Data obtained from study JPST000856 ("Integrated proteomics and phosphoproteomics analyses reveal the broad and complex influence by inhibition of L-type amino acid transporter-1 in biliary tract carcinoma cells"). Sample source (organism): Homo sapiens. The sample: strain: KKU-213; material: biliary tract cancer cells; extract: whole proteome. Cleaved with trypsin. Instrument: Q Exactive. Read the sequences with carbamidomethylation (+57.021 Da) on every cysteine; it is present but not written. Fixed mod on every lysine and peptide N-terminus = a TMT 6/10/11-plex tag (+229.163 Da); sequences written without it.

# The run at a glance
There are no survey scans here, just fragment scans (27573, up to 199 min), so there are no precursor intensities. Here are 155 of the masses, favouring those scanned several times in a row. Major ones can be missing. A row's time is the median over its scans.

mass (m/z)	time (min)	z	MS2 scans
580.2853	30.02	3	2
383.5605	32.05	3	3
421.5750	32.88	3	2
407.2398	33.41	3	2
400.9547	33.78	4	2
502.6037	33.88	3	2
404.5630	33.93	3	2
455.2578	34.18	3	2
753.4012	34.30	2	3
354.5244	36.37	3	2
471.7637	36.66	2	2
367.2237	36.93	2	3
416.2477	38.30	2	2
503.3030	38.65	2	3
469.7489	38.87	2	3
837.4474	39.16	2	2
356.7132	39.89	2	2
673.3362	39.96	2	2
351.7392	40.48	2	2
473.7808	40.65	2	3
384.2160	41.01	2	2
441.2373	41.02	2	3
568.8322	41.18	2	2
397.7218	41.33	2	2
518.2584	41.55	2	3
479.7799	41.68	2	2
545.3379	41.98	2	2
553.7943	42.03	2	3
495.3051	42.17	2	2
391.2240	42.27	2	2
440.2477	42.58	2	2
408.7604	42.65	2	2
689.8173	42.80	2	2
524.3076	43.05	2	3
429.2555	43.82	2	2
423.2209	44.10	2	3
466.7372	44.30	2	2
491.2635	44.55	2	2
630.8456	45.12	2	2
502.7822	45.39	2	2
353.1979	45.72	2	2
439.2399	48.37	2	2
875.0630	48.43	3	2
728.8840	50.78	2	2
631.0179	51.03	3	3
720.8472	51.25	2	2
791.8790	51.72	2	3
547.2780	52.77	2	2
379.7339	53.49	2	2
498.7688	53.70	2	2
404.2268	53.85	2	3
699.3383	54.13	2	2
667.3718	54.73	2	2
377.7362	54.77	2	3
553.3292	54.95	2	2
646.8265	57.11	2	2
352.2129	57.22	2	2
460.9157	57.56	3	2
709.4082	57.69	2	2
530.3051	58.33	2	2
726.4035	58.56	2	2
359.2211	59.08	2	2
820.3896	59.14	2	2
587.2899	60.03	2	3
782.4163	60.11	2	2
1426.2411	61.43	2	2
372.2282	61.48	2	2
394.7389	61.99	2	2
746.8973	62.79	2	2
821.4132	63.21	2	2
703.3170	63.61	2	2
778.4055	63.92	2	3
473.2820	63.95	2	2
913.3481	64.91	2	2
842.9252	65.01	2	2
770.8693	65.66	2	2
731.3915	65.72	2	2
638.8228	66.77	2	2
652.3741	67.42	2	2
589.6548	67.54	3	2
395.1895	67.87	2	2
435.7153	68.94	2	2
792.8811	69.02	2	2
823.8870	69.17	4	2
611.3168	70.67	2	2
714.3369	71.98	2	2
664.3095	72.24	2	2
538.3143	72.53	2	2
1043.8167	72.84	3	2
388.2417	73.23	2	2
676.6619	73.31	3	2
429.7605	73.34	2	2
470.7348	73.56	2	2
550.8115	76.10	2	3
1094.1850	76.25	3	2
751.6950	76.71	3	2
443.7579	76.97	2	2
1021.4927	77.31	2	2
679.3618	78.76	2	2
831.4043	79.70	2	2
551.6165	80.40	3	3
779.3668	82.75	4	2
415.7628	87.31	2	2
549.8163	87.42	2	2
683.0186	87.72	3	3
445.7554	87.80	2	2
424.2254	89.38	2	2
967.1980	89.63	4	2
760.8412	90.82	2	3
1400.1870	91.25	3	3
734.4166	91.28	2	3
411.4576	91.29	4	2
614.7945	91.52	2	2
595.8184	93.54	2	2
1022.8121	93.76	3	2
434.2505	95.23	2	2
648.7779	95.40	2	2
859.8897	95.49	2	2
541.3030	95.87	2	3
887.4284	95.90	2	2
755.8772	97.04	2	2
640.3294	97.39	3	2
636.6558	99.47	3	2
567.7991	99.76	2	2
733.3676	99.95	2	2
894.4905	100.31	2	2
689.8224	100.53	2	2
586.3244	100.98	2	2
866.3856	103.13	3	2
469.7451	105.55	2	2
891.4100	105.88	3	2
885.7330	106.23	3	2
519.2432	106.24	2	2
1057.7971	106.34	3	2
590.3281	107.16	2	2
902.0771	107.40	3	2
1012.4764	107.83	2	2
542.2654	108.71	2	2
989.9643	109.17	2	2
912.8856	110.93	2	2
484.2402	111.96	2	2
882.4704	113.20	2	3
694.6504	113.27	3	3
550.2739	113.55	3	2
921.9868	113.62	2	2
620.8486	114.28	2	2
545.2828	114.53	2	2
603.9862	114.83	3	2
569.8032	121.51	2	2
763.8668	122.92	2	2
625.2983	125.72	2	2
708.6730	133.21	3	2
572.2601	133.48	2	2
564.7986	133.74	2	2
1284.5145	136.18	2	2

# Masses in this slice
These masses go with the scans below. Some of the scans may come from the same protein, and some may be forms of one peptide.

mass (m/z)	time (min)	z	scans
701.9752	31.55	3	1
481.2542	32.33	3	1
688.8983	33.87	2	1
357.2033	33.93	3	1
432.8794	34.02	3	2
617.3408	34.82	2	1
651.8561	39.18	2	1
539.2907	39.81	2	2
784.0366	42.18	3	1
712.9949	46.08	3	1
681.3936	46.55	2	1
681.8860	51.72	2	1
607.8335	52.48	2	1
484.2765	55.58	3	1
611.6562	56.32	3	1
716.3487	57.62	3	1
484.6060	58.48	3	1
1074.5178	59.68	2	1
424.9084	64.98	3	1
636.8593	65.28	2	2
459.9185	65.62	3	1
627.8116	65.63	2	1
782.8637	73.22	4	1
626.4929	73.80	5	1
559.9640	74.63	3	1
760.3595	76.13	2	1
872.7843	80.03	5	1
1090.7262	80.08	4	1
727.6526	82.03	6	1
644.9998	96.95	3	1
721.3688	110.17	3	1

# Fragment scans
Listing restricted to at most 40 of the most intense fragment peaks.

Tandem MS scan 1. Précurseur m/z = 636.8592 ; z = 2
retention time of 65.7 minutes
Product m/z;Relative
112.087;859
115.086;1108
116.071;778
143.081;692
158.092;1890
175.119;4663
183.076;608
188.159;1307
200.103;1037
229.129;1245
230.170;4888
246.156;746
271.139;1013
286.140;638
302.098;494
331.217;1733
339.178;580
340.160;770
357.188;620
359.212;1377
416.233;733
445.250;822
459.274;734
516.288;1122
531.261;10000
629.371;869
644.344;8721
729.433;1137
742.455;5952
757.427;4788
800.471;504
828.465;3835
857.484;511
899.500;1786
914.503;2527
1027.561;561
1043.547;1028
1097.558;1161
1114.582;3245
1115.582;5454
Interpretation: EGDLIAAQAR (very strong)
Assignments:
y1: 175.12
y2: 246.16
y4: 445.25
y5: 516.29
y6: 629.37
y7: 742.46
y8: 857.48
y9: 914.50
b1: 359.21
b2: 416.23
b3: 531.26
b4: 644.34
b5: 757.43
b6: 828.47
b7: 899.50
b8: 1027.56
y1-NH3: 158.09
y2-NH3: 229.13
y3-NH3: 357.19
a1: 331.22
a5: 729.43
a6: 800.47
int. AA-CO: 115.09
int. AA: 143.08
int. AQ: 200.10
int. AAQ: 271.14
int. GDL: 286.14
imm(R-NH3): 112.09
intact tag: 230.17

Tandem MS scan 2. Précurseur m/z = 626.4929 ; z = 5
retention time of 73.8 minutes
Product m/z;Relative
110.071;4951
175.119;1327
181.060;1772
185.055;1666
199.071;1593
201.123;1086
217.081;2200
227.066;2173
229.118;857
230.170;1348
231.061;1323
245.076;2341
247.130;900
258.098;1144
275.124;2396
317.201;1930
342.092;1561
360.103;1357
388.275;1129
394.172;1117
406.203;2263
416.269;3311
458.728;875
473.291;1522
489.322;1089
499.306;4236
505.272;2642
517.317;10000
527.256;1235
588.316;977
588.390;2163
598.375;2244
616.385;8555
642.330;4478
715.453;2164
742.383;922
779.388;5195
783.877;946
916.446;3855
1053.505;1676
Interpretation: SVTVVEDDEDEDGDDLLHHHHVSGSR (very strong)
Assignments:
y1: 175.12
y4: 406.20
y5: 505.27
y6: 642.33
y7: 779.39
y8: 916.45
y8++: 458.73
y9: 1053.51
y9++: 527.26
y14++: 783.88
b1: 317.20
b2: 416.27
b3: 517.32
b4: 616.39
b5: 715.45
b3-H2O: 499.31
b4-H2O: 598.38
a2: 388.28
a3: 489.32
a4: 588.39
int. VT: 201.12
int. ED-CO: 217.08
int. ED-H2O: 227.07
int. VE: 229.12
int. DD: 231.06
int. ED: 245.08
int. HH-CO: 247.13
int. HH: 275.12
int. EDD-H2O: 342.09
int. EDD: 360.10
imm(H): 110.07
intact tag: 230.17

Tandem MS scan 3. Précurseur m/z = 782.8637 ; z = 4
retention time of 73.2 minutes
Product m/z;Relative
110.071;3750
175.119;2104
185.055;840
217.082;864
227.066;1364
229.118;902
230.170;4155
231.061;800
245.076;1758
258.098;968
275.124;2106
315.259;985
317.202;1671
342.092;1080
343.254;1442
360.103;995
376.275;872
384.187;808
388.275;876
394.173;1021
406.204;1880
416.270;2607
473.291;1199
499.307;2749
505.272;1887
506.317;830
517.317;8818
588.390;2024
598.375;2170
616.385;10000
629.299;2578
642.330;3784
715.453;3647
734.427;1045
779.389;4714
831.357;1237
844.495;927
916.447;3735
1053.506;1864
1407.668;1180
Same neutral mass as scan 2, at another charge. Recurring here: scan 2's b5, y1, y4, y5, y6, y7, y8 and y9.
Interpretation: SVTVVEDDEDEDGDDLLHHHHVSGSR (very strong)
Assignments:
y1: 175.12
y4: 406.20
y5: 505.27
y6: 642.33
y7: 779.39
y8: 916.45
y9: 1053.51
b1: 317.20
b2: 416.27
b3: 517.32
b4: 616.39
b5: 715.45
b6: 844.50
b3-H2O: 499.31
b4-H2O: 598.38
a2: 388.28
a4: 588.39
int. ED-CO: 217.08
int. ED-H2O: 227.07
int. VE: 229.12
int. DD: 231.06
int. ED: 245.08
int. HH: 275.12
int. EDD-H2O: 342.09
int. EDD: 360.10
imm(H): 110.07
intact tag: 230.17

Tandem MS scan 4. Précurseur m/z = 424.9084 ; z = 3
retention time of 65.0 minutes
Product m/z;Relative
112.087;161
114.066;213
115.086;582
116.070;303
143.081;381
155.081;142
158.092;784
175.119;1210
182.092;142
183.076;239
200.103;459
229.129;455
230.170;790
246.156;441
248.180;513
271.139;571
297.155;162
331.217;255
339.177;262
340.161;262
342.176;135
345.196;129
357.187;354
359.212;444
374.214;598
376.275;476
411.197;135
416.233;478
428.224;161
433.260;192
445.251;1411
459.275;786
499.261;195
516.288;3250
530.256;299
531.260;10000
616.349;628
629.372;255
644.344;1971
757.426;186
The same neutral mass as scan 1, in a different charge state. Recurring here: scan 1's b3, b4, b5, y1, y2, y4, y5 and y6.
Interpretation: EGDLIAAQAR (very strong)
Assignments:
y1: 175.12
y2: 246.16
y3: 374.21
y4: 445.25
y5: 516.29
y6: 629.37
b1: 359.21
b2: 416.23
b3: 531.26
b4: 644.34
b5: 757.43
y1-NH3: 158.09
y2-NH3: 229.13
y3-NH3: 357.19
y4-NH3: 428.22
y5-NH3: 499.26
a1: 331.22
a4: 616.35
int. AA-CO: 115.09
int. AA: 143.08
int. AQ: 200.10
int. AAQ: 271.14
int. AAQA: 342.18
imm(R-NH3): 112.09
intact tag: 230.17

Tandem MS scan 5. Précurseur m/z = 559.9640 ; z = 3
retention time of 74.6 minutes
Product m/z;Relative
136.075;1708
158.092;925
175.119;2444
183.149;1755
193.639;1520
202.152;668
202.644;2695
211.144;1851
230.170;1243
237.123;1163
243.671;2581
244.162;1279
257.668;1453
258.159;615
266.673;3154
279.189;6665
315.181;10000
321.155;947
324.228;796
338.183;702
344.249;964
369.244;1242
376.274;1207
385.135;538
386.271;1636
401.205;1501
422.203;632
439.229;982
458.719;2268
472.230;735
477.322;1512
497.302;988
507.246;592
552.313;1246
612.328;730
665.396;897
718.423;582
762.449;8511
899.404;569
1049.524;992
Interpretation: RQN(deam)GDDPLLTYR (very strong)
Assignments:
y1: 175.12
y2: 338.18
y3: 439.23
y4: 552.31
y5: 665.40
y6: 762.45
y9: 1049.52
b1: 386.27
b1++: 193.64
b2++: 257.67
b3++: 315.18
b5++: 401.21
b6++: 458.72
b7++: 507.25
y1-NH3: 158.09
y2-NH3: 321.16
y3-NH3: 422.20
b2-NH3: 497.30
b3-NH3: 612.33
b6-NH3: 899.40
int. PL-CO: 183.15
int. PL: 211.14
int. PLL: 324.23
int. GDDP: 385.14
imm(Y): 136.08
intact tag: 230.17

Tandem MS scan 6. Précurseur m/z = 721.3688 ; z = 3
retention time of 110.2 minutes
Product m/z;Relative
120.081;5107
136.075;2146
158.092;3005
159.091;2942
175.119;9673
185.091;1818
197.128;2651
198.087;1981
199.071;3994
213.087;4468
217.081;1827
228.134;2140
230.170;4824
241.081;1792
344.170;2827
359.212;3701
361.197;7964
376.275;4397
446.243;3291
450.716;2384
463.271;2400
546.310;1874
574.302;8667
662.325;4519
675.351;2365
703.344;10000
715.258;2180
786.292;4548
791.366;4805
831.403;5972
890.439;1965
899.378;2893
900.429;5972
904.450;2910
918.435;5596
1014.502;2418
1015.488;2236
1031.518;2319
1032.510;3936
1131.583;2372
Interpretation: ESQEQSLVQLEATEWR (very strong)
Assignments:
y1: 175.12
y2: 361.20
y5: 662.33
y6: 791.37
y7: 904.45
y8: 1032.51
y9: 1131.58
b1: 359.21
b2: 446.24
b3: 574.30
b4: 703.34
b5: 831.40
b6: 918.44
b7: 1031.52
y1-NH3: 158.09
y2-NH3: 344.17
y8-NH3: 1015.49
b6-H2O: 900.43
a3: 546.31
a4: 675.35
a6: 890.44
int. VQ: 228.13
imm(W): 159.09
intact tag: 230.17

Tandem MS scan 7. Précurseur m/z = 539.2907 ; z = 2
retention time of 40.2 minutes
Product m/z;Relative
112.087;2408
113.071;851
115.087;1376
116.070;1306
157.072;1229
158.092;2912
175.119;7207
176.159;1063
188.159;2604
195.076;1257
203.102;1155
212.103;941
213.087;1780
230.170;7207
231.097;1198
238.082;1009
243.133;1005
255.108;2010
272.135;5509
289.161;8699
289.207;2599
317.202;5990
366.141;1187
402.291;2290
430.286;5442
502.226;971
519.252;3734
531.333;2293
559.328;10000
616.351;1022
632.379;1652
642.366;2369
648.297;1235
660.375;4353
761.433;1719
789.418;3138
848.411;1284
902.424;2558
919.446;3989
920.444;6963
Interpretation: SLETENR (very strong)
Assignments:
y1: 175.12
y2: 289.16
y4: 519.25
y5: 648.30
b1: 317.20
b2: 430.29
b3: 559.33
b4: 660.38
b5: 789.42
y1-NH3: 158.09
y2-NH3: 272.14
y4-NH3: 502.23
b4-H2O: 642.37
a1: 289.21
a2: 402.29
a3: 531.33
a4: 632.38
int. ET-CO: 203.10
int. ET-H2O: 213.09
int. ET: 231.10
int. LE: 243.13
imm(R-NH3): 112.09
intact tag: 230.17

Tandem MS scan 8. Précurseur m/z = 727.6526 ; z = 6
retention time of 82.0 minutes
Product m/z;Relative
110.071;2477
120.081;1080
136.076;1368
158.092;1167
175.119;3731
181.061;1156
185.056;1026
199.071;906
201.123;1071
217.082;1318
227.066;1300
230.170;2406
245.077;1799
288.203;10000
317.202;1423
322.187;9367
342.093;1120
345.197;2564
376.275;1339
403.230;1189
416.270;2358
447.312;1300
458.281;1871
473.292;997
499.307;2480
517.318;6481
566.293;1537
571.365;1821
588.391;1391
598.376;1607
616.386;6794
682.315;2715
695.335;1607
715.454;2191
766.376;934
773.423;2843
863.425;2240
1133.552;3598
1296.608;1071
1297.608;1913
Interpretation: SVTVVEDDEDEDGDDLLHHHHGSHCSSSGDPAEYN(deam)LR (strong)
Assignments:
y1: 175.12
y2: 288.20
y3: 403.23
y4: 566.29
y5: 695.34
y6: 766.38
y7: 863.43
b1: 317.20
b2: 416.27
b3: 517.32
b4: 616.39
b5: 715.45
y1-NH3: 158.09
b3-H2O: 499.31
b4-H2O: 598.38
a4: 588.39
int. VT: 201.12
int. ED-CO: 217.08
int. ED-H2O: 227.07
int. ED: 245.08
imm(H): 110.07
imm(Y): 136.08
intact tag: 230.17

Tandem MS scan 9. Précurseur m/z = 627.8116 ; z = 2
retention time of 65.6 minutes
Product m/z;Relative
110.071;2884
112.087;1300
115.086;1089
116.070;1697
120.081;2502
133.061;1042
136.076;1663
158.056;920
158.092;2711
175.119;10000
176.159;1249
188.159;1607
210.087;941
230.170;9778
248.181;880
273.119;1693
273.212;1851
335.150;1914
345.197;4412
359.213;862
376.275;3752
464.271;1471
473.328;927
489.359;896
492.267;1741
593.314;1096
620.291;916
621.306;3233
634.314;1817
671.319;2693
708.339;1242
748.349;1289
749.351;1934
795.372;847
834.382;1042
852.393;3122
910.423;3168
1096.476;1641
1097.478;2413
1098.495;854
Interpretation: DFESSGLDR (very strong)
Assignments:
y1: 175.12
y6: 634.31
y8: 910.42
b1: 345.20
b2: 492.27
b3: 621.31
b4: 708.34
b5: 795.37
b6: 852.39
y1-NH3: 158.09
y2-NH3: 273.12
b6-H2O: 834.38
a2: 464.27
a3: 593.31
imm(R-NH3): 112.09
imm(F): 120.08
intact tag: 230.17

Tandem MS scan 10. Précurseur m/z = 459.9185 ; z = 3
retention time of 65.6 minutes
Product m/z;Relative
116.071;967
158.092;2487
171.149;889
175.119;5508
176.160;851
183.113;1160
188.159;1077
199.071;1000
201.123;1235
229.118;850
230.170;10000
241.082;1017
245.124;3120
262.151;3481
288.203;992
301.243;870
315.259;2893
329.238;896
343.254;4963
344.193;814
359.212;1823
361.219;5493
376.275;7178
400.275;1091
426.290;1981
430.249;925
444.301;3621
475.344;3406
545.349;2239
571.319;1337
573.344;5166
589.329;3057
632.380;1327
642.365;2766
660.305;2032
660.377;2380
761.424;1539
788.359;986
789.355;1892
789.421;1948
Interpretation: ITESEEVVSR (very strong)
Assignments:
y1: 175.12
y2: 262.15
y3: 361.22
y5: 589.33
b1: 343.25
b2: 444.30
b3: 573.34
b4: 660.38
b5: 789.42
y1-NH3: 158.09
y2-NH3: 245.12
y3-NH3: 344.19
y5-H2O: 571.32
b2-H2O: 426.29
b4-H2O: 642.37
a1: 315.26
a3: 545.35
a4: 632.38
a5: 761.42
int. EV-CO: 201.12
int. EV: 229.12
intact tag: 230.17

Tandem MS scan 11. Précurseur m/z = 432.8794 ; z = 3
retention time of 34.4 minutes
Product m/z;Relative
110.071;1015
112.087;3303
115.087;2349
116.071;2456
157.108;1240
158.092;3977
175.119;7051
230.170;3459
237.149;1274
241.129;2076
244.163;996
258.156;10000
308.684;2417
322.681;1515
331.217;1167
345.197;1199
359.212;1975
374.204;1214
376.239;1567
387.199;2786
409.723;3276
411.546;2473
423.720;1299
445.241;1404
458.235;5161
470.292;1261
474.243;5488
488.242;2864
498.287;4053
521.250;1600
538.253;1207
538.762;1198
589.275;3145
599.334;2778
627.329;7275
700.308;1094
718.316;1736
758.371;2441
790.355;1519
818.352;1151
Interpretation: EREMAEM(ox)R (strong)
Assignments:
y1: 175.12
b1: 359.21
b3++: 322.68
b5++: 423.72
b6++: 488.24
y1-H2O: 157.11
y1-NH3: 158.09
y2-CH4SO: 258.16
y3-CH4SO: 387.20
y4-CH4SO: 458.24
y5-CH4SO: 589.28
y6-CH4SO: 718.32
b2-NH3: 498.29
b3-NH3: 627.33
b4-NH3: 758.37
a1: 331.22
prec-CH4SO+++: 411.55
imm(R-NH3): 112.09
intact tag: 230.17

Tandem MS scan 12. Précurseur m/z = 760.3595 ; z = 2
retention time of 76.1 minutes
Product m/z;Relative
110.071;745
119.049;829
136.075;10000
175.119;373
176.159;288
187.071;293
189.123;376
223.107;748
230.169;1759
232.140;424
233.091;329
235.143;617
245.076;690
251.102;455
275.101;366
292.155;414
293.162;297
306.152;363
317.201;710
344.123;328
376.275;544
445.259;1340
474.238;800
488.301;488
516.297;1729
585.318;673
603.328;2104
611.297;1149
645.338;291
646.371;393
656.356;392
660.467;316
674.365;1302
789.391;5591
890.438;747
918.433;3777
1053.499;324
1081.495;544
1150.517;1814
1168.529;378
Interpretation: SQASADEYSYVA (very strong)
Assignments:
y2: 189.12
b1: 317.20
b2: 445.26
b3: 516.30
b4: 603.33
b5: 674.37
b6: 789.39
b7: 918.43
b8: 1081.50
b9: 1168.53
b4-H2O: 585.32
b5-H2O: 656.36
b9-H2O: 1150.52
a3: 488.30
a5: 646.37
a7: 890.44
a8: 1053.50
int. AD: 187.07
int. YS-CO: 223.11
int. YS-H2O: 233.09
int. DE: 245.08
int. YS: 251.10
imm(Y): 136.08
intact tag: 230.17

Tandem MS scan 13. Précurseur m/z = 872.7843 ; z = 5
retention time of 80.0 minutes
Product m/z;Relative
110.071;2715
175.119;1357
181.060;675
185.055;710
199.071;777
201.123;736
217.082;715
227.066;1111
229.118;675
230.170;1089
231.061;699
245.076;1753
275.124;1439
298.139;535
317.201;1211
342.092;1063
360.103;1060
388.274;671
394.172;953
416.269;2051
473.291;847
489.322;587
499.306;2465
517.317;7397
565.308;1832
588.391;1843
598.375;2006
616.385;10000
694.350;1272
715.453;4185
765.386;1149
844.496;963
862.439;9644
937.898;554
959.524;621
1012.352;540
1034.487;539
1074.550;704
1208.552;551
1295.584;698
Relative to scan 8, the neutral mass is about 0.99 Da lighter. The peaks in common include that scan's b1, b2, b3, b4, b5 and y1. Moved by the same mass: scan 8's y4 to 565.31, y5 to 694.35, y6 to 765.39, y7 to 862.44.
Interpretation: SVTVVEDDEDEDGDDLLHHHHGSHCSSSGDPAEYNLR (strong)
Assignments:
y1: 175.12
y4: 565.31
y5: 694.35
y6: 765.39
y7: 862.44
y9: 1034.49
y11: 1208.55
y12: 1295.58
b1: 317.20
b2: 416.27
b3: 517.32
b4: 616.39
b5: 715.45
b6: 844.50
b7: 959.52
b8: 1074.55
b3-H2O: 499.31
b4-H2O: 598.38
a2: 388.27
a3: 489.32
a4: 588.39
int. VT: 201.12
int. ED-CO: 217.08
int. ED-H2O: 227.07
int. VE: 229.12
int. DD: 231.06
int. ED: 245.08
int. HH: 275.12
int. PAE: 298.14
int. EDD-H2O: 342.09
int. EDD: 360.10
imm(H): 110.07
intact tag: 230.17

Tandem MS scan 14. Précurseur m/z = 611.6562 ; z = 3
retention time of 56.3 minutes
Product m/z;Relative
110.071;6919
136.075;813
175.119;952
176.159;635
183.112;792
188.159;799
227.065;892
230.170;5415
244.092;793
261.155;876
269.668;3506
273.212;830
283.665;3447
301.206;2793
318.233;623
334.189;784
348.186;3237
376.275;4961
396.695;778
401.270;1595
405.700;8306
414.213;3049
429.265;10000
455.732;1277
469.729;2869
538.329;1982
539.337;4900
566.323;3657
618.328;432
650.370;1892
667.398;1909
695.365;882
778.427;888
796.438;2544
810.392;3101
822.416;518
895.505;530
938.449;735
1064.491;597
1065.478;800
Interpretation: AQHEDQVEQYK (very strong)
Assignments:
y1: 376.28
y2: 539.34
y3: 667.40
y4: 796.44
y5: 895.51
b1: 301.21
b2: 429.27
b3: 566.32
b3++: 283.67
b4: 695.37
b4++: 348.19
b5: 810.39
b5++: 405.70
b6: 938.45
b6++: 469.73
y3-NH3: 650.37
y4-H2O: 778.43
b5-H2O++: 396.70
a1: 273.21
a2: 401.27
a3: 538.33
int. DQ: 244.09
imm(H): 110.07
imm(Y): 136.08
intact tag: 230.17

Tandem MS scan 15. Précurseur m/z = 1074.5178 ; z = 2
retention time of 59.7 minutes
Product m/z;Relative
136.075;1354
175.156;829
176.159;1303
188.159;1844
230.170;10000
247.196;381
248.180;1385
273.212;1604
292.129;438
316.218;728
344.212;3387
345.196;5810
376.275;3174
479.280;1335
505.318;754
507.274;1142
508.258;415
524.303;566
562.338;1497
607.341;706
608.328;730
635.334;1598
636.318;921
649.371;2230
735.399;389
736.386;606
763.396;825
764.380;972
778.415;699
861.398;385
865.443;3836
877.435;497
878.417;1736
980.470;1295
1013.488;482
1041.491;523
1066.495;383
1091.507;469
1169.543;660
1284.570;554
Interpretation: NYQQNYQN(deam)SESGEK (moderate); alternatively NYQQN(deam)YQNSESGEK (very weak); alternatively N(deam)YQQNYQNSESGEK (very weak)
Positional isomers that this scan does not fully resolve.
Assignments (top candidate):
y1: 376.28
y2: 505.32
y3: 562.34
y4: 649.37
y5: 778.42
y6: 865.44
y7: 980.47
b1: 344.21
b2: 507.27
b3: 635.33
b4: 763.40
b5: 877.44
y8-NH3: 1091.51
a1: 316.22
a2: 479.28
a3: 607.34
a4: 735.40
int. YQ: 292.13
imm(Y): 136.08
intact tag: 230.17

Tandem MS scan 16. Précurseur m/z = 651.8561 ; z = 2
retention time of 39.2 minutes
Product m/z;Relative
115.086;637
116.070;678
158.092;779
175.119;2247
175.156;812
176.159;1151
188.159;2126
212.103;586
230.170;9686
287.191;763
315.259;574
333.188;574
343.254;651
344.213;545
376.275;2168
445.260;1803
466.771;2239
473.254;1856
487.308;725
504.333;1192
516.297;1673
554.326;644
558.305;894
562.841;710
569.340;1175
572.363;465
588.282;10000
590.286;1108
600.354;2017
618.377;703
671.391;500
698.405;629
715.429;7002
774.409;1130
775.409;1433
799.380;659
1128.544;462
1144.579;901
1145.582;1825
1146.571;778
Interpretation: GGEDPNQK (very strong)
Assignments:
y1: 376.28
y2: 504.33
y3: 618.38
y4: 715.43
b1: 287.19
b2: 344.21
b3: 473.25
b4: 588.28
b6: 799.38
y2-NH3: 487.31
y4-NH3: 698.41
a3: 445.26
int. PN: 212.10
intact tag: 230.17

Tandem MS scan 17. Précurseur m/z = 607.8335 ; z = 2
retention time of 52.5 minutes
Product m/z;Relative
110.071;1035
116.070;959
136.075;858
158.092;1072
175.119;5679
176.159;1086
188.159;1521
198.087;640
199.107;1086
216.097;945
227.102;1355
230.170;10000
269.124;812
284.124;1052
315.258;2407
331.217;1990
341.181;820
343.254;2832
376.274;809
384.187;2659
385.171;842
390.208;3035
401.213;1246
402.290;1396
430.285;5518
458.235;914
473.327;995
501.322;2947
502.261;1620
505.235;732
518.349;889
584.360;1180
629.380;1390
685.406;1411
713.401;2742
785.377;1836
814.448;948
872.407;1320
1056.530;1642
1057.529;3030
Interpretation: LSPGETPER (very strong)
Assignments:
y1: 175.12
y3: 401.21
y4: 502.26
y7: 785.38
y8: 872.41
b1: 343.25
b2: 430.29
b4: 584.36
b5: 713.40
b6: 814.45
y1-NH3: 158.09
y3-NH3: 384.19
a1: 315.26
a2: 402.29
a5: 685.41
int. TP: 199.11
int. PE: 227.10
int. PGE: 284.12
int. PGET: 385.17
intact tag: 230.17

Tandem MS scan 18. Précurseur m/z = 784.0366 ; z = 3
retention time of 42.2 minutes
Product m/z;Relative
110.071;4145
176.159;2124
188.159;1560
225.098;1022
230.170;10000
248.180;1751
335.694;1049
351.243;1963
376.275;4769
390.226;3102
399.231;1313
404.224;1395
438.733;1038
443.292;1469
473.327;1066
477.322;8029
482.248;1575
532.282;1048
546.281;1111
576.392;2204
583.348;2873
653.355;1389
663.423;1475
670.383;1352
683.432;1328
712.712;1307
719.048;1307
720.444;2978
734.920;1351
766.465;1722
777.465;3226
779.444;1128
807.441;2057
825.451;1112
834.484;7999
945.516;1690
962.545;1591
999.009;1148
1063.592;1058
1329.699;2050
Interpretation: GRAS(ph)SHS(ph)SQTQGGGSVTK (weak); alternatively GRAS(ph)SHSS(ph)QTQGGGSVTK (very weak); alternatively GRASS(ph)HS(ph)SQTQGGGSVTK (very weak); alternatively GRASS(ph)HSS(ph)QTQGGGSVTK (very weak)
Positional isomers that this scan does not fully resolve.
Assignments (top candidate):
y1: 376.28
y2: 477.32
y3: 576.39
y4: 663.42
y5: 720.44
y6: 777.47
y7: 834.48
y8: 962.55
y9: 1063.59
b2: 443.29
y8-NH3: 945.52
b4-H3PO4: 583.35
b5-H3PO4: 670.38
b5-H3PO4++: 335.69
b6-H3PO4: 807.44
b6-H3PO4++: 404.22
int. SH: 225.10
imm(H): 110.07
intact tag: 230.17

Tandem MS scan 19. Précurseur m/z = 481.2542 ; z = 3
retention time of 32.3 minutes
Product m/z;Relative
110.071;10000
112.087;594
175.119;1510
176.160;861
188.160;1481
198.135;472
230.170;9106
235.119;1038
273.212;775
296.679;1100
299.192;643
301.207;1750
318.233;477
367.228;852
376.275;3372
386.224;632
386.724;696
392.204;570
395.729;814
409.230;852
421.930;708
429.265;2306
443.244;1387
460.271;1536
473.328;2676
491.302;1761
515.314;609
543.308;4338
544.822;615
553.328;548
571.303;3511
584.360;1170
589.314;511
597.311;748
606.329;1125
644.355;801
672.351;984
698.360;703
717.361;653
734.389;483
Interpretation: AQNEATSTPHR with an M+1 precursor (very strong)
Assignments:
y1: 175.12
y3: 409.23
y5: 597.31
y6: 698.36
b1: 301.21
b2: 429.27
b3: 543.31
b4: 672.35
y3-NH3: 392.20
a1: 273.21
a3: 515.31
a4: 644.36
imm(H): 110.07
imm(R-NH3): 112.09
intact tag: 230.17

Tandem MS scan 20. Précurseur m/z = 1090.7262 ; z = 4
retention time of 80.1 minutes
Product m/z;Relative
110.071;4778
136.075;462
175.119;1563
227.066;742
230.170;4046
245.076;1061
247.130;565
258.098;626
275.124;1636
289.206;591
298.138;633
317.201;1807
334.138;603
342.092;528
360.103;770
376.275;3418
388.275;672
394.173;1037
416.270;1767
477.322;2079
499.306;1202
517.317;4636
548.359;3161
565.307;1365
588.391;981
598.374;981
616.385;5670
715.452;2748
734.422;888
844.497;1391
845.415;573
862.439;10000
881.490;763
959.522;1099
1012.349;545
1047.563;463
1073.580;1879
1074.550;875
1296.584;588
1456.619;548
Same neutral mass as scan 13, in a different charge state and at about the same time. Recurring here: scan 13's b4, b5, b6, b7, b8, y1, y4 and y7.
Interpretation: SVTVVEDDEDEDGDDLLHHHHGSHCSSSGDPAEYNLR (strong)
Assignments:
y1: 175.12
y4: 565.31
y7: 862.44
b1: 317.20
b2: 416.27
b3: 517.32
b4: 616.39
b5: 715.45
b6: 844.50
b7: 959.52
b8: 1074.55
y7-NH3: 845.42
b3-H2O: 499.31
b4-H2O: 598.37
a1: 289.21
a2: 388.28
a4: 588.39
int. ED-H2O: 227.07
int. ED: 245.08
int. HH-CO: 247.13
int. HH: 275.12
int. PAE: 298.14
int. EDD-H2O: 342.09
int. EDD: 360.10
imm(H): 110.07
imm(Y): 136.08
intact tag: 230.17

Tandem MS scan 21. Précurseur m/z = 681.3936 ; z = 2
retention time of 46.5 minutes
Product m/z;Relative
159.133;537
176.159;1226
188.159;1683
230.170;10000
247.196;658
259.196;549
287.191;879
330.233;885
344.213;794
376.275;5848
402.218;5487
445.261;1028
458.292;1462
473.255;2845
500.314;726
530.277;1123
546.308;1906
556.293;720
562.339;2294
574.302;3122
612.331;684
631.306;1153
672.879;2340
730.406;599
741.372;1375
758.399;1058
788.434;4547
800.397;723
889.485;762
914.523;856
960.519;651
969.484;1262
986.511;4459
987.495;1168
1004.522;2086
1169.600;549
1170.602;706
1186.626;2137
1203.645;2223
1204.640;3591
Interpretation: NREELDK (strong)
Assignments:
y1: 376.28
b1: 344.21
b2: 500.31
b4: 758.40
b6: 986.51
b3-NH3: 612.33
b4-NH3: 741.37
b6-NH3: 969.48
a4: 730.41
prec-NH3++: 672.88
intact tag: 230.17
Probable co-eluting peptide: GDATPEGEK/2 at m/z 681.37, with b2 402.22, b3 473.26, y3 562.34, b4 574.30, y5 788.43, b6 800.40, y6 889.49, y7 960.52

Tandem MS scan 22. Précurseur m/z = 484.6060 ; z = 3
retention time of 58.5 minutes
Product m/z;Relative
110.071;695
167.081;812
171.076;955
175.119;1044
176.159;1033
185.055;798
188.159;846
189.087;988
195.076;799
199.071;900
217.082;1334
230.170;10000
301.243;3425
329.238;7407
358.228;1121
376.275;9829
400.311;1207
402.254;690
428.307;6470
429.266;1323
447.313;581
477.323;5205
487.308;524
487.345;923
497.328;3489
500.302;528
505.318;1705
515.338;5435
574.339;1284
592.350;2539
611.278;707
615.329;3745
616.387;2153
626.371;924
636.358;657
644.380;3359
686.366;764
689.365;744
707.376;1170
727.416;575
Interpretation: VVSETN(deam)DTK (very strong)
Assignments:
y1: 376.28
y2: 477.32
y3: 592.35
y4: 707.38
b1: 329.24
b2: 428.31
b3: 515.34
b4: 644.38
y3-H2O: 574.34
y4-H2O: 689.37
b3-H2O: 497.33
b4-H2O: 626.37
b5-H2O: 727.42
a1: 301.24
a2: 400.31
a3: 487.35
a4: 616.39
int. SE-CO: 189.09
int. SE-H2O: 199.07
int. SE: 217.08
intact tag: 230.17

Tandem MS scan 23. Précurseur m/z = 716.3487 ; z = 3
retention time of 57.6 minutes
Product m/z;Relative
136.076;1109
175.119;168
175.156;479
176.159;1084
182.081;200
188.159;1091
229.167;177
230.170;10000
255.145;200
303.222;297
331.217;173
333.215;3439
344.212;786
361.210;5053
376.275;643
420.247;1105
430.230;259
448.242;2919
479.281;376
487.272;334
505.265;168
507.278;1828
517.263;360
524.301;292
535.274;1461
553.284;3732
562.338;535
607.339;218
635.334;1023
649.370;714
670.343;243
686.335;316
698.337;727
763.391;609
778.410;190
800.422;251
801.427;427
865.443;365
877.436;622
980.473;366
Interpretation: NYQQNYQNSESGEK (very strong)
Assignments:
y1: 376.28
y3: 562.34
y4: 649.37
y5: 778.41
y6: 865.44
b1: 344.21
b2: 507.28
b3: 635.33
b4: 763.39
b5: 877.44
a2: 479.28
a3: 607.34
imm(Y): 136.08
intact tag: 230.17

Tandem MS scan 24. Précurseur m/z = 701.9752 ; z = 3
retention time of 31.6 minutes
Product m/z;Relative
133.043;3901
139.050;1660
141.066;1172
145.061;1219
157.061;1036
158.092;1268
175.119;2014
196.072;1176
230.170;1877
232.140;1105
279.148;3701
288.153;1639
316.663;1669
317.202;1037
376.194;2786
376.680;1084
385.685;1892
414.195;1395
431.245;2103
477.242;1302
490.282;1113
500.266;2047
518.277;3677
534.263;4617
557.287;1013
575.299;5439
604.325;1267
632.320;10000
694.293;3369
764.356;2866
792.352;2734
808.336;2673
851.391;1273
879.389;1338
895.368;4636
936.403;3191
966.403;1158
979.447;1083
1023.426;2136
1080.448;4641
Interpretation: unassigned

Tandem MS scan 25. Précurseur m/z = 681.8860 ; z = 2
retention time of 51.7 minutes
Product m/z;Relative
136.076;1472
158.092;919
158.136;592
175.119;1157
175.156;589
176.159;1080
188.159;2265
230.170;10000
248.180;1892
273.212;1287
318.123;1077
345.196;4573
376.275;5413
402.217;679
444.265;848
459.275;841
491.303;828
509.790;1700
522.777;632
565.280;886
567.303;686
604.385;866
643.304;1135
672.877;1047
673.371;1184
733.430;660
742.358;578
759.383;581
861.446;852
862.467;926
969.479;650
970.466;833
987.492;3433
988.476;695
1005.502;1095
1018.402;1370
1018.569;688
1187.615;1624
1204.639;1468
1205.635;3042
Against scan 21, the neutral mass is about 0.98 Da heavier. The peaks in common include that scan's y1. Moved by the same mass: scan 21's b1 to 345.20, b4 to 759.38, b6 to 987.49.
Interpretation: N(deam)REELDK (very strong)
Assignments:
y1: 376.28
y2: 491.30
y3: 604.39
y4: 733.43
y5: 862.47
y6: 1018.57
y6++: 509.79
b1: 345.20
b4: 759.38
b6: 987.49
b4-NH3: 742.36
b6-H2O: 969.48
b6-NH3: 970.47
prec-H2O++: 672.88
prec-NH3++: 673.37
intact tag: 230.17

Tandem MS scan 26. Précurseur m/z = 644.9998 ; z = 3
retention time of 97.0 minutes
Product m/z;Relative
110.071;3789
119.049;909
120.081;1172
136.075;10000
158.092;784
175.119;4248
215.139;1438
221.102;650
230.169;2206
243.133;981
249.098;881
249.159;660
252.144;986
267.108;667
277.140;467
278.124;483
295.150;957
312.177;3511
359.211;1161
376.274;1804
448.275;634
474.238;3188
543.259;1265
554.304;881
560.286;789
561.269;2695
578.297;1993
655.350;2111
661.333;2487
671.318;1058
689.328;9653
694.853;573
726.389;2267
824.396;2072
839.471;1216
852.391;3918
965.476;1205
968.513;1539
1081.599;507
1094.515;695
Interpretation: EDSQYLELATLEHR (very strong)
Assignments:
y1: 175.12
y2: 312.18
y4: 554.30
y5: 655.35
y6: 726.39
y7: 839.47
y8: 968.51
y9: 1081.60
b1: 359.21
b2: 474.24
b3: 561.27
b4: 689.33
b5: 852.39
b6: 965.48
b7: 1094.52
y1-NH3: 158.09
y2-NH3: 295.15
b3-H2O: 543.26
b4-H2O: 671.32
a4: 661.33
a5: 824.40
int. TL: 215.14
int. LE: 243.13
int. EH-H2O: 249.10
int. EH: 267.11
imm(H): 110.07
imm(Y): 136.08
intact tag: 230.17

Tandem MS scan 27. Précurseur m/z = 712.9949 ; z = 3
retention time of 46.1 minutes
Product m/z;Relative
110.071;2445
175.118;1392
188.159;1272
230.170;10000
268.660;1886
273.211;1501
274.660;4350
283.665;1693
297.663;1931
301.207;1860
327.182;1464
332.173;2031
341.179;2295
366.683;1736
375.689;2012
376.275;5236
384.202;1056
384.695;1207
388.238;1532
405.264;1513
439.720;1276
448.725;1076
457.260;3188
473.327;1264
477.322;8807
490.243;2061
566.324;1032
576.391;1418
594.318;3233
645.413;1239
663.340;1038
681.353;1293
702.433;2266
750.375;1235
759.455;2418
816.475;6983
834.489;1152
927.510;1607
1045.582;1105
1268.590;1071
Interpretation: ASS(ph)HSSQTQGGGS(ph)VTK (strong)
Assignments:
y1: 376.28
y2: 477.32
y3: 576.39
b1: 301.21
b2: 388.24
y4-H3PO4: 645.41
y5-H3PO4: 702.43
y6-H3PO4: 759.46
y7-H3PO4: 816.48
y9-H3PO4: 1045.58
b3-H3PO4: 457.26
b4-H3PO4: 594.32
b4-H3PO4++: 297.66
b5-H3PO4: 681.35
b5-H3PO4++: 341.18
b6-H3PO4++: 384.70
b7-H3PO4++: 448.73
a1: 273.21
imm(H): 110.07
intact tag: 230.17

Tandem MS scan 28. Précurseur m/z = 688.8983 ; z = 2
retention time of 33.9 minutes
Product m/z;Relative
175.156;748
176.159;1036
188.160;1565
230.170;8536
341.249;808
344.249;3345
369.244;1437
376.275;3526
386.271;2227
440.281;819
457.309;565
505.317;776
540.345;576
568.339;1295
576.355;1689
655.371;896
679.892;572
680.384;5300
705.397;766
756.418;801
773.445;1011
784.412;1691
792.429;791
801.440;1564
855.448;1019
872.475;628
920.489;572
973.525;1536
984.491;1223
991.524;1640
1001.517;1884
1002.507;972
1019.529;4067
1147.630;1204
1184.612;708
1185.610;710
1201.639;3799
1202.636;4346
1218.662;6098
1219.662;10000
Interpretation: RAQSEAEK (very strong)
Assignments:
y1: 376.28
y2: 505.32
y3: 576.36
y4: 705.40
y5: 792.43
y6: 920.49
y7: 991.52
b1: 386.27
b2: 457.31
b5: 801.44
b6: 872.48
b7: 1001.52
b2-NH3: 440.28
b3-NH3: 568.34
b4-NH3: 655.37
b5-NH3: 784.41
b6-NH3: 855.45
b7-NH3: 984.49
a5: 773.45
a7: 973.53
prec-H2O++: 679.89
prec-NH3++: 680.38
intact tag: 230.17

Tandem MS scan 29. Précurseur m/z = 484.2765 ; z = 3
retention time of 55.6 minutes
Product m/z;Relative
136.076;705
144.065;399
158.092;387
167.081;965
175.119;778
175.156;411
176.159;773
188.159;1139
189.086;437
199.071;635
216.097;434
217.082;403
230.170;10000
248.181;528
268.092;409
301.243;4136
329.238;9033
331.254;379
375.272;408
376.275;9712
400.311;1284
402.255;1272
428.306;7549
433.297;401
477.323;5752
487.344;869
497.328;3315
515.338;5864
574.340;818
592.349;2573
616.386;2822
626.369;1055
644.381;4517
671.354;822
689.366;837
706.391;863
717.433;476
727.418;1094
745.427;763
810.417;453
Relative to scan 22, this peptide measures about 0.99 Da lighter. Recurring here: that scan's b1, b2, b3, b4, y1, y2 and y3. Shifted by that mass: that scan's y4 to 706.39.
Interpretation: VVSETNDTK (very strong)
Assignments:
y1: 376.28
y2: 477.32
y3: 592.35
y4: 706.39
b1: 329.24
b2: 428.31
b3: 515.34
b4: 644.38
b5: 745.43
y3-H2O: 574.34
y4-NH3: 689.37
b3-H2O: 497.33
b4-H2O: 626.37
b5-H2O: 727.42
a1: 301.24
a2: 400.31
a3: 487.34
a4: 616.39
a5: 717.43
int. SE-CO: 189.09
int. SE-H2O: 199.07
int. TN: 216.10
int. SE: 217.08
intact tag: 230.17

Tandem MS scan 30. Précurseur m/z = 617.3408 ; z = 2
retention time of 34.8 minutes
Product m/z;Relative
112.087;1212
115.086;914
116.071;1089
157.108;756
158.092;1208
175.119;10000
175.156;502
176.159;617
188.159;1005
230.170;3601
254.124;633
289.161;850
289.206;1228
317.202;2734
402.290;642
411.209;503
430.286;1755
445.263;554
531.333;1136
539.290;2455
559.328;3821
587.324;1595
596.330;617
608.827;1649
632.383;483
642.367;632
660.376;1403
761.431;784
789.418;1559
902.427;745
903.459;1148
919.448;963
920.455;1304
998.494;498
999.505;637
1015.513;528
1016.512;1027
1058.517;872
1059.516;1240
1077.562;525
Compared with scan 7, the neutral mass is about 156.10 Da heavier. The peaks in common include scan 7's b1, b2, b3, b4, b5 and y1. Shifted by that mass: scan 7's y2 to 445.26 (y3 here).
Interpretation: SLETENRR (very strong)
Assignments:
y1: 175.12
y3: 445.26
b1: 317.20
b2: 430.29
b3: 559.33
b4: 660.38
b5: 789.42
b6: 903.46
y1-H2O: 157.11
y1-NH3: 158.09
b4-H2O: 642.37
a1: 289.21
a2: 402.29
a3: 531.33
a4: 632.38
prec-NH3++: 608.83
imm(R-NH3): 112.09
intact tag: 230.17

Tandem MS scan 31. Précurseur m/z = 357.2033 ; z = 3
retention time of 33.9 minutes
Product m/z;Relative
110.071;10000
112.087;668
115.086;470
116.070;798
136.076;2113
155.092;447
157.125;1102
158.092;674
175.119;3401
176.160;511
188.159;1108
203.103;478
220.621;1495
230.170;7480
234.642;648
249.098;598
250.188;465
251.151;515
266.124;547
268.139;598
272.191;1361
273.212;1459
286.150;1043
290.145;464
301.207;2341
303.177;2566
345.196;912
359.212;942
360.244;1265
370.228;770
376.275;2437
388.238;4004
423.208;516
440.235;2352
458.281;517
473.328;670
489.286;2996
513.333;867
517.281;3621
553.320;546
Interpretation: ASELHQR (very strong)
Assignments:
y1: 175.12
y2: 303.18
y3: 440.24
y3++: 220.62
y4: 553.32
b1: 301.21
b2: 388.24
b3: 517.28
y1-NH3: 158.09
y2-NH3: 286.15
y3-NH3: 423.21
b2-H2O: 370.23
a1: 273.21
a2: 360.24
a3: 489.29
int. LH: 251.15
int. HQ: 266.12
imm(H): 110.07
imm(R-NH3): 112.09
intact tag: 230.17

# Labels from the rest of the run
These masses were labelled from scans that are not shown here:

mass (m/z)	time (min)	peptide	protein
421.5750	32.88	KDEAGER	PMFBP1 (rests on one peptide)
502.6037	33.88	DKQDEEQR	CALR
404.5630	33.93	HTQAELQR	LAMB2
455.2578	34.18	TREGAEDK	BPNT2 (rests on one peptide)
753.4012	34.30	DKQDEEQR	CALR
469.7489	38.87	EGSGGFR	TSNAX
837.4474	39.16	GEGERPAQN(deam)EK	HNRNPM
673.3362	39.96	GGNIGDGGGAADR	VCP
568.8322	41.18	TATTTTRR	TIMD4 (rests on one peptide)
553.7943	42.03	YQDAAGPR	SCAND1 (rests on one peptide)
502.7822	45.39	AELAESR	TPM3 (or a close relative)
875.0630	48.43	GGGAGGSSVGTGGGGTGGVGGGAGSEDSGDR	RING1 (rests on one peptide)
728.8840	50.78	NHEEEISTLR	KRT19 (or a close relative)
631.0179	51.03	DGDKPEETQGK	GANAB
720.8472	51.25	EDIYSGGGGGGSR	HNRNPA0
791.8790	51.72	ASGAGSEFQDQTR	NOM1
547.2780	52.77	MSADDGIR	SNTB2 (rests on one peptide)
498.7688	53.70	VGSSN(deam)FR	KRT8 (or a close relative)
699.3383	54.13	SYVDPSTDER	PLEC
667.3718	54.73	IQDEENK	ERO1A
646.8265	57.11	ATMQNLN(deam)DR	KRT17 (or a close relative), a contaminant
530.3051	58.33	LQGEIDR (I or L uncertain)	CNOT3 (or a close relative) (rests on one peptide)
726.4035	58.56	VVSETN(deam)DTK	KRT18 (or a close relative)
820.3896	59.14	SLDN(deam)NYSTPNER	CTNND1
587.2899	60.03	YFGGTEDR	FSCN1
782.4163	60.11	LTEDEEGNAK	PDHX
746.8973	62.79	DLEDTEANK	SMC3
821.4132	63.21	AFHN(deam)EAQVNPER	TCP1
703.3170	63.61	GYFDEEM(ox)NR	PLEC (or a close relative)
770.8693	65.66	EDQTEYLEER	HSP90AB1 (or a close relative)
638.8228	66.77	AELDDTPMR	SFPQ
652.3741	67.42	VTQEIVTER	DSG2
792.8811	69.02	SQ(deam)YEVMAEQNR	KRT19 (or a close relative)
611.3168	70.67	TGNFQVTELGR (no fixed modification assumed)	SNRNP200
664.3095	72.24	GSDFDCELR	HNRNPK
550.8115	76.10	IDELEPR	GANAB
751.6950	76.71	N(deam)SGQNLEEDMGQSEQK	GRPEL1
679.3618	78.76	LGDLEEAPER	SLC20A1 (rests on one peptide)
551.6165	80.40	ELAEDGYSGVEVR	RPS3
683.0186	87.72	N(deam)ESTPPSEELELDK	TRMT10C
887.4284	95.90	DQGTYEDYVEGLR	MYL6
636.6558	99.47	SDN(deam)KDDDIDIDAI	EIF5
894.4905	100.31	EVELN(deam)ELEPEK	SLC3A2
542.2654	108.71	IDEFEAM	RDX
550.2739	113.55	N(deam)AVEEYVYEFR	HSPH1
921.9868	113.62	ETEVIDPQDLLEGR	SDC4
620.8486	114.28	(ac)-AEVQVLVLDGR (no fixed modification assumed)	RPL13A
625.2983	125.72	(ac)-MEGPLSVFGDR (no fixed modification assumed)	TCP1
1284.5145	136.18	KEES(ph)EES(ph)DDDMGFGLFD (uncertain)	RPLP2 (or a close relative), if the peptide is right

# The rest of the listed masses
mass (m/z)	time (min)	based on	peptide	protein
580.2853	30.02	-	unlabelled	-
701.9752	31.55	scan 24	unlabelled	-
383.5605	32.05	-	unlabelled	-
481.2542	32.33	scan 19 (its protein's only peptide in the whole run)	AQNEATSTPHR with an M+1 precursor	ORC1 (rests on one peptide)
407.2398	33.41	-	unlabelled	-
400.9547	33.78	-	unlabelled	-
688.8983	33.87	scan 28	RAQSEAEK	MSN
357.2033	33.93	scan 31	ASELHQR	TBCC
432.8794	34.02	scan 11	EREMAEM(ox)R	LMNA
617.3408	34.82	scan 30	SLETENRR	KRT18 (or a close relative)
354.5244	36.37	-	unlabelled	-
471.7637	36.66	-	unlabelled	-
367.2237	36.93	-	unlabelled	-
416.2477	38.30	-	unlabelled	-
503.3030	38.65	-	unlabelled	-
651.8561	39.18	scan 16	GGEDPNQK	CUL2
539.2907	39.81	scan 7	SLETENR	KRT18 (or a close relative)
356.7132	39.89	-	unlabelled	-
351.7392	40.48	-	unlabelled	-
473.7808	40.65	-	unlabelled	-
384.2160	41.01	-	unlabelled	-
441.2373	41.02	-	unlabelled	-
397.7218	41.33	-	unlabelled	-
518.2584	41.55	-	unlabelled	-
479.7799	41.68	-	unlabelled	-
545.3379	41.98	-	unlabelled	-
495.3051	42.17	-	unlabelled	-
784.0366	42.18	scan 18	GRAS(ph)SHS(ph)SQTQGGGSVTK (site uncertain)	LMNA
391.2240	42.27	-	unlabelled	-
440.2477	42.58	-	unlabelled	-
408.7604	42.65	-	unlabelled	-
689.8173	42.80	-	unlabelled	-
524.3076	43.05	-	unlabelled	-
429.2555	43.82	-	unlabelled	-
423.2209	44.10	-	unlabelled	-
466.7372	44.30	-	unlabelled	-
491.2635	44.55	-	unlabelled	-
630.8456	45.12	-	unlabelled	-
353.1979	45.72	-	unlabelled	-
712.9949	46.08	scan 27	ASS(ph)HSSQTQGGGS(ph)VTK	LMNA
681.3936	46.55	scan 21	NREELDK	KRT18 (or a close relative)
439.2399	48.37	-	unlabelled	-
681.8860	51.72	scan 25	N(deam)REELDK	KRT18 (or a close relative)
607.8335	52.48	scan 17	LSPGETPER	PPP1R18
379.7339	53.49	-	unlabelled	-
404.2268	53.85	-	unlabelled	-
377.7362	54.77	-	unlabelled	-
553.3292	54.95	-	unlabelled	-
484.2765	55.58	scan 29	VVSETNDTK	KRT18 (or a close relative)
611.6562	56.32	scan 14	AQHEDQVEQYK	LMNA
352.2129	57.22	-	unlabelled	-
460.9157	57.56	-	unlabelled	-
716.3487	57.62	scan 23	NYQQNYQNSESGEK	YBX1
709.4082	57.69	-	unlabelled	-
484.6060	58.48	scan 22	VVSETN(deam)DTK	KRT18 (or a close relative)
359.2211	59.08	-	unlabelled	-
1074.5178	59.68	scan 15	NYQQNYQN(deam)SESGEK (site uncertain)	YBX1
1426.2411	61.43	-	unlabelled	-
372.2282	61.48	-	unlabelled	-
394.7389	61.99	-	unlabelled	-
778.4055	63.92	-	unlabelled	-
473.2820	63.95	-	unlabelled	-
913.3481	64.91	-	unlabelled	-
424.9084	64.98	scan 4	EGDLIAAQAR	LMNA
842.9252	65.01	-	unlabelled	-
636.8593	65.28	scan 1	EGDLIAAQAR	LMNA
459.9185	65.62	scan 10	ITESEEVVSR	LMNA
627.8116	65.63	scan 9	DFESSGLDR	TBCC
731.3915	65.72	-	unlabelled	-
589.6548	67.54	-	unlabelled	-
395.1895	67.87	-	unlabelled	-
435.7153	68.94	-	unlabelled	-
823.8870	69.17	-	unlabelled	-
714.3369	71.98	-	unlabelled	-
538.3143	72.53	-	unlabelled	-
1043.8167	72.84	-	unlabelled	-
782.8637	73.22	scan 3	SVTVVEDDEDEDGDDLLHHHHVSGSR	a variant or close relative of LMNA
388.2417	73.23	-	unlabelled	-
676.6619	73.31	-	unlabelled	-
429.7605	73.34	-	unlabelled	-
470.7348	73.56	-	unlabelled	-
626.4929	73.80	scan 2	SVTVVEDDEDEDGDDLLHHHHVSGSR	a variant or close relative of LMNA
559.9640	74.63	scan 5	RQN(deam)GDDPLLTYR	LMNA
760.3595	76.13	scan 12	SQASADEYSYVA	CUL2
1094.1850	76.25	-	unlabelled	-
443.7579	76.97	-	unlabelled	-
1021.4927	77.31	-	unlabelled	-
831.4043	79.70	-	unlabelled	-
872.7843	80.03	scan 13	SVTVVEDDEDEDGDDLLHHHHGSHCSSSGDPAEYNLR	LMNA
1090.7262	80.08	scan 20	SVTVVEDDEDEDGDDLLHHHHGSHCSSSGDPAEYNLR	LMNA
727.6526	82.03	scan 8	SVTVVEDDEDEDGDDLLHHHHGSHCSSSGDPAEYN(deam)LR	LMNA
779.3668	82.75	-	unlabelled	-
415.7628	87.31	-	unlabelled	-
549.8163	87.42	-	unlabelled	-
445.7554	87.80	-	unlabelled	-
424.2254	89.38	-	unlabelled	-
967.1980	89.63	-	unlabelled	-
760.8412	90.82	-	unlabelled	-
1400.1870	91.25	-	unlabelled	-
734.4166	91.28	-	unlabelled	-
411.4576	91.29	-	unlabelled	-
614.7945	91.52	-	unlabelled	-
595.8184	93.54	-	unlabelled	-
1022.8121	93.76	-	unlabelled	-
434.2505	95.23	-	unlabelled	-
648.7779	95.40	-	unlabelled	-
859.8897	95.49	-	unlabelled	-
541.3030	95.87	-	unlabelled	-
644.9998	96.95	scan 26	EDSQYLELATLEHR	CCDC51
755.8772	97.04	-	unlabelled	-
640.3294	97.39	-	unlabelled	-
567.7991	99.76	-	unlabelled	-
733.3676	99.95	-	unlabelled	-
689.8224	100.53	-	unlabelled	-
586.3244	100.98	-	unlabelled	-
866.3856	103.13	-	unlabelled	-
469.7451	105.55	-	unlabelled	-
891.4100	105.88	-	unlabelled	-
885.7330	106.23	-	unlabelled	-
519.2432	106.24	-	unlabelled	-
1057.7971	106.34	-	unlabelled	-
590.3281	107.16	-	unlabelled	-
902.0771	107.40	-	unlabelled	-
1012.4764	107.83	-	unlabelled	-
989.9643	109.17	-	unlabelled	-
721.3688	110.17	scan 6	ESQEQSLVQLEATEWR	PPP1R18
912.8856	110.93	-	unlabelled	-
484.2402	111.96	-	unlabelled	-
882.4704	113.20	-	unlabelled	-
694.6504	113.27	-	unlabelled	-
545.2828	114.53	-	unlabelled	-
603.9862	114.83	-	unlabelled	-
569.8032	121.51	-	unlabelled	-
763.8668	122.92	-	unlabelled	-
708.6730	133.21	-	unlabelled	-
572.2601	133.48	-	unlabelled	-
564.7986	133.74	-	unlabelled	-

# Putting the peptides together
- Scans 1, 2, 3, 4, 5, 8, 10, 11, 13, 14, 18, 20 and 27: 9 peptides of Prelamin-A/C (LMNA, P02545) or of its close relatives.
- Scans 6 and 17: 2 peptides of Phostensin (PPP1R18, Q6NYC8). These scans cover residues 194-202 and 247-262 of its 613 residues.
- Scans 7, 21, 22, 25, 29 and 30: 4 peptides of Keratin, type I cytoskeletal 18 (KRT18, P05783). These scans cover residues 100-107, 263-269 and 418-426 of its 430 residues. 1 of the peptides could also come from a close relative.
- Scans 9 and 31: 2 peptides of Tubulin-specific chaperone C (TBCC, Q15814). These scans cover residues 198-204 and 302-310 of its 346 residues.
- Scans 12 and 16: 2 peptides of Cullin-2 (CUL2, Q13617). These scans cover residues 172-179 and 734-745 of its 745 residues.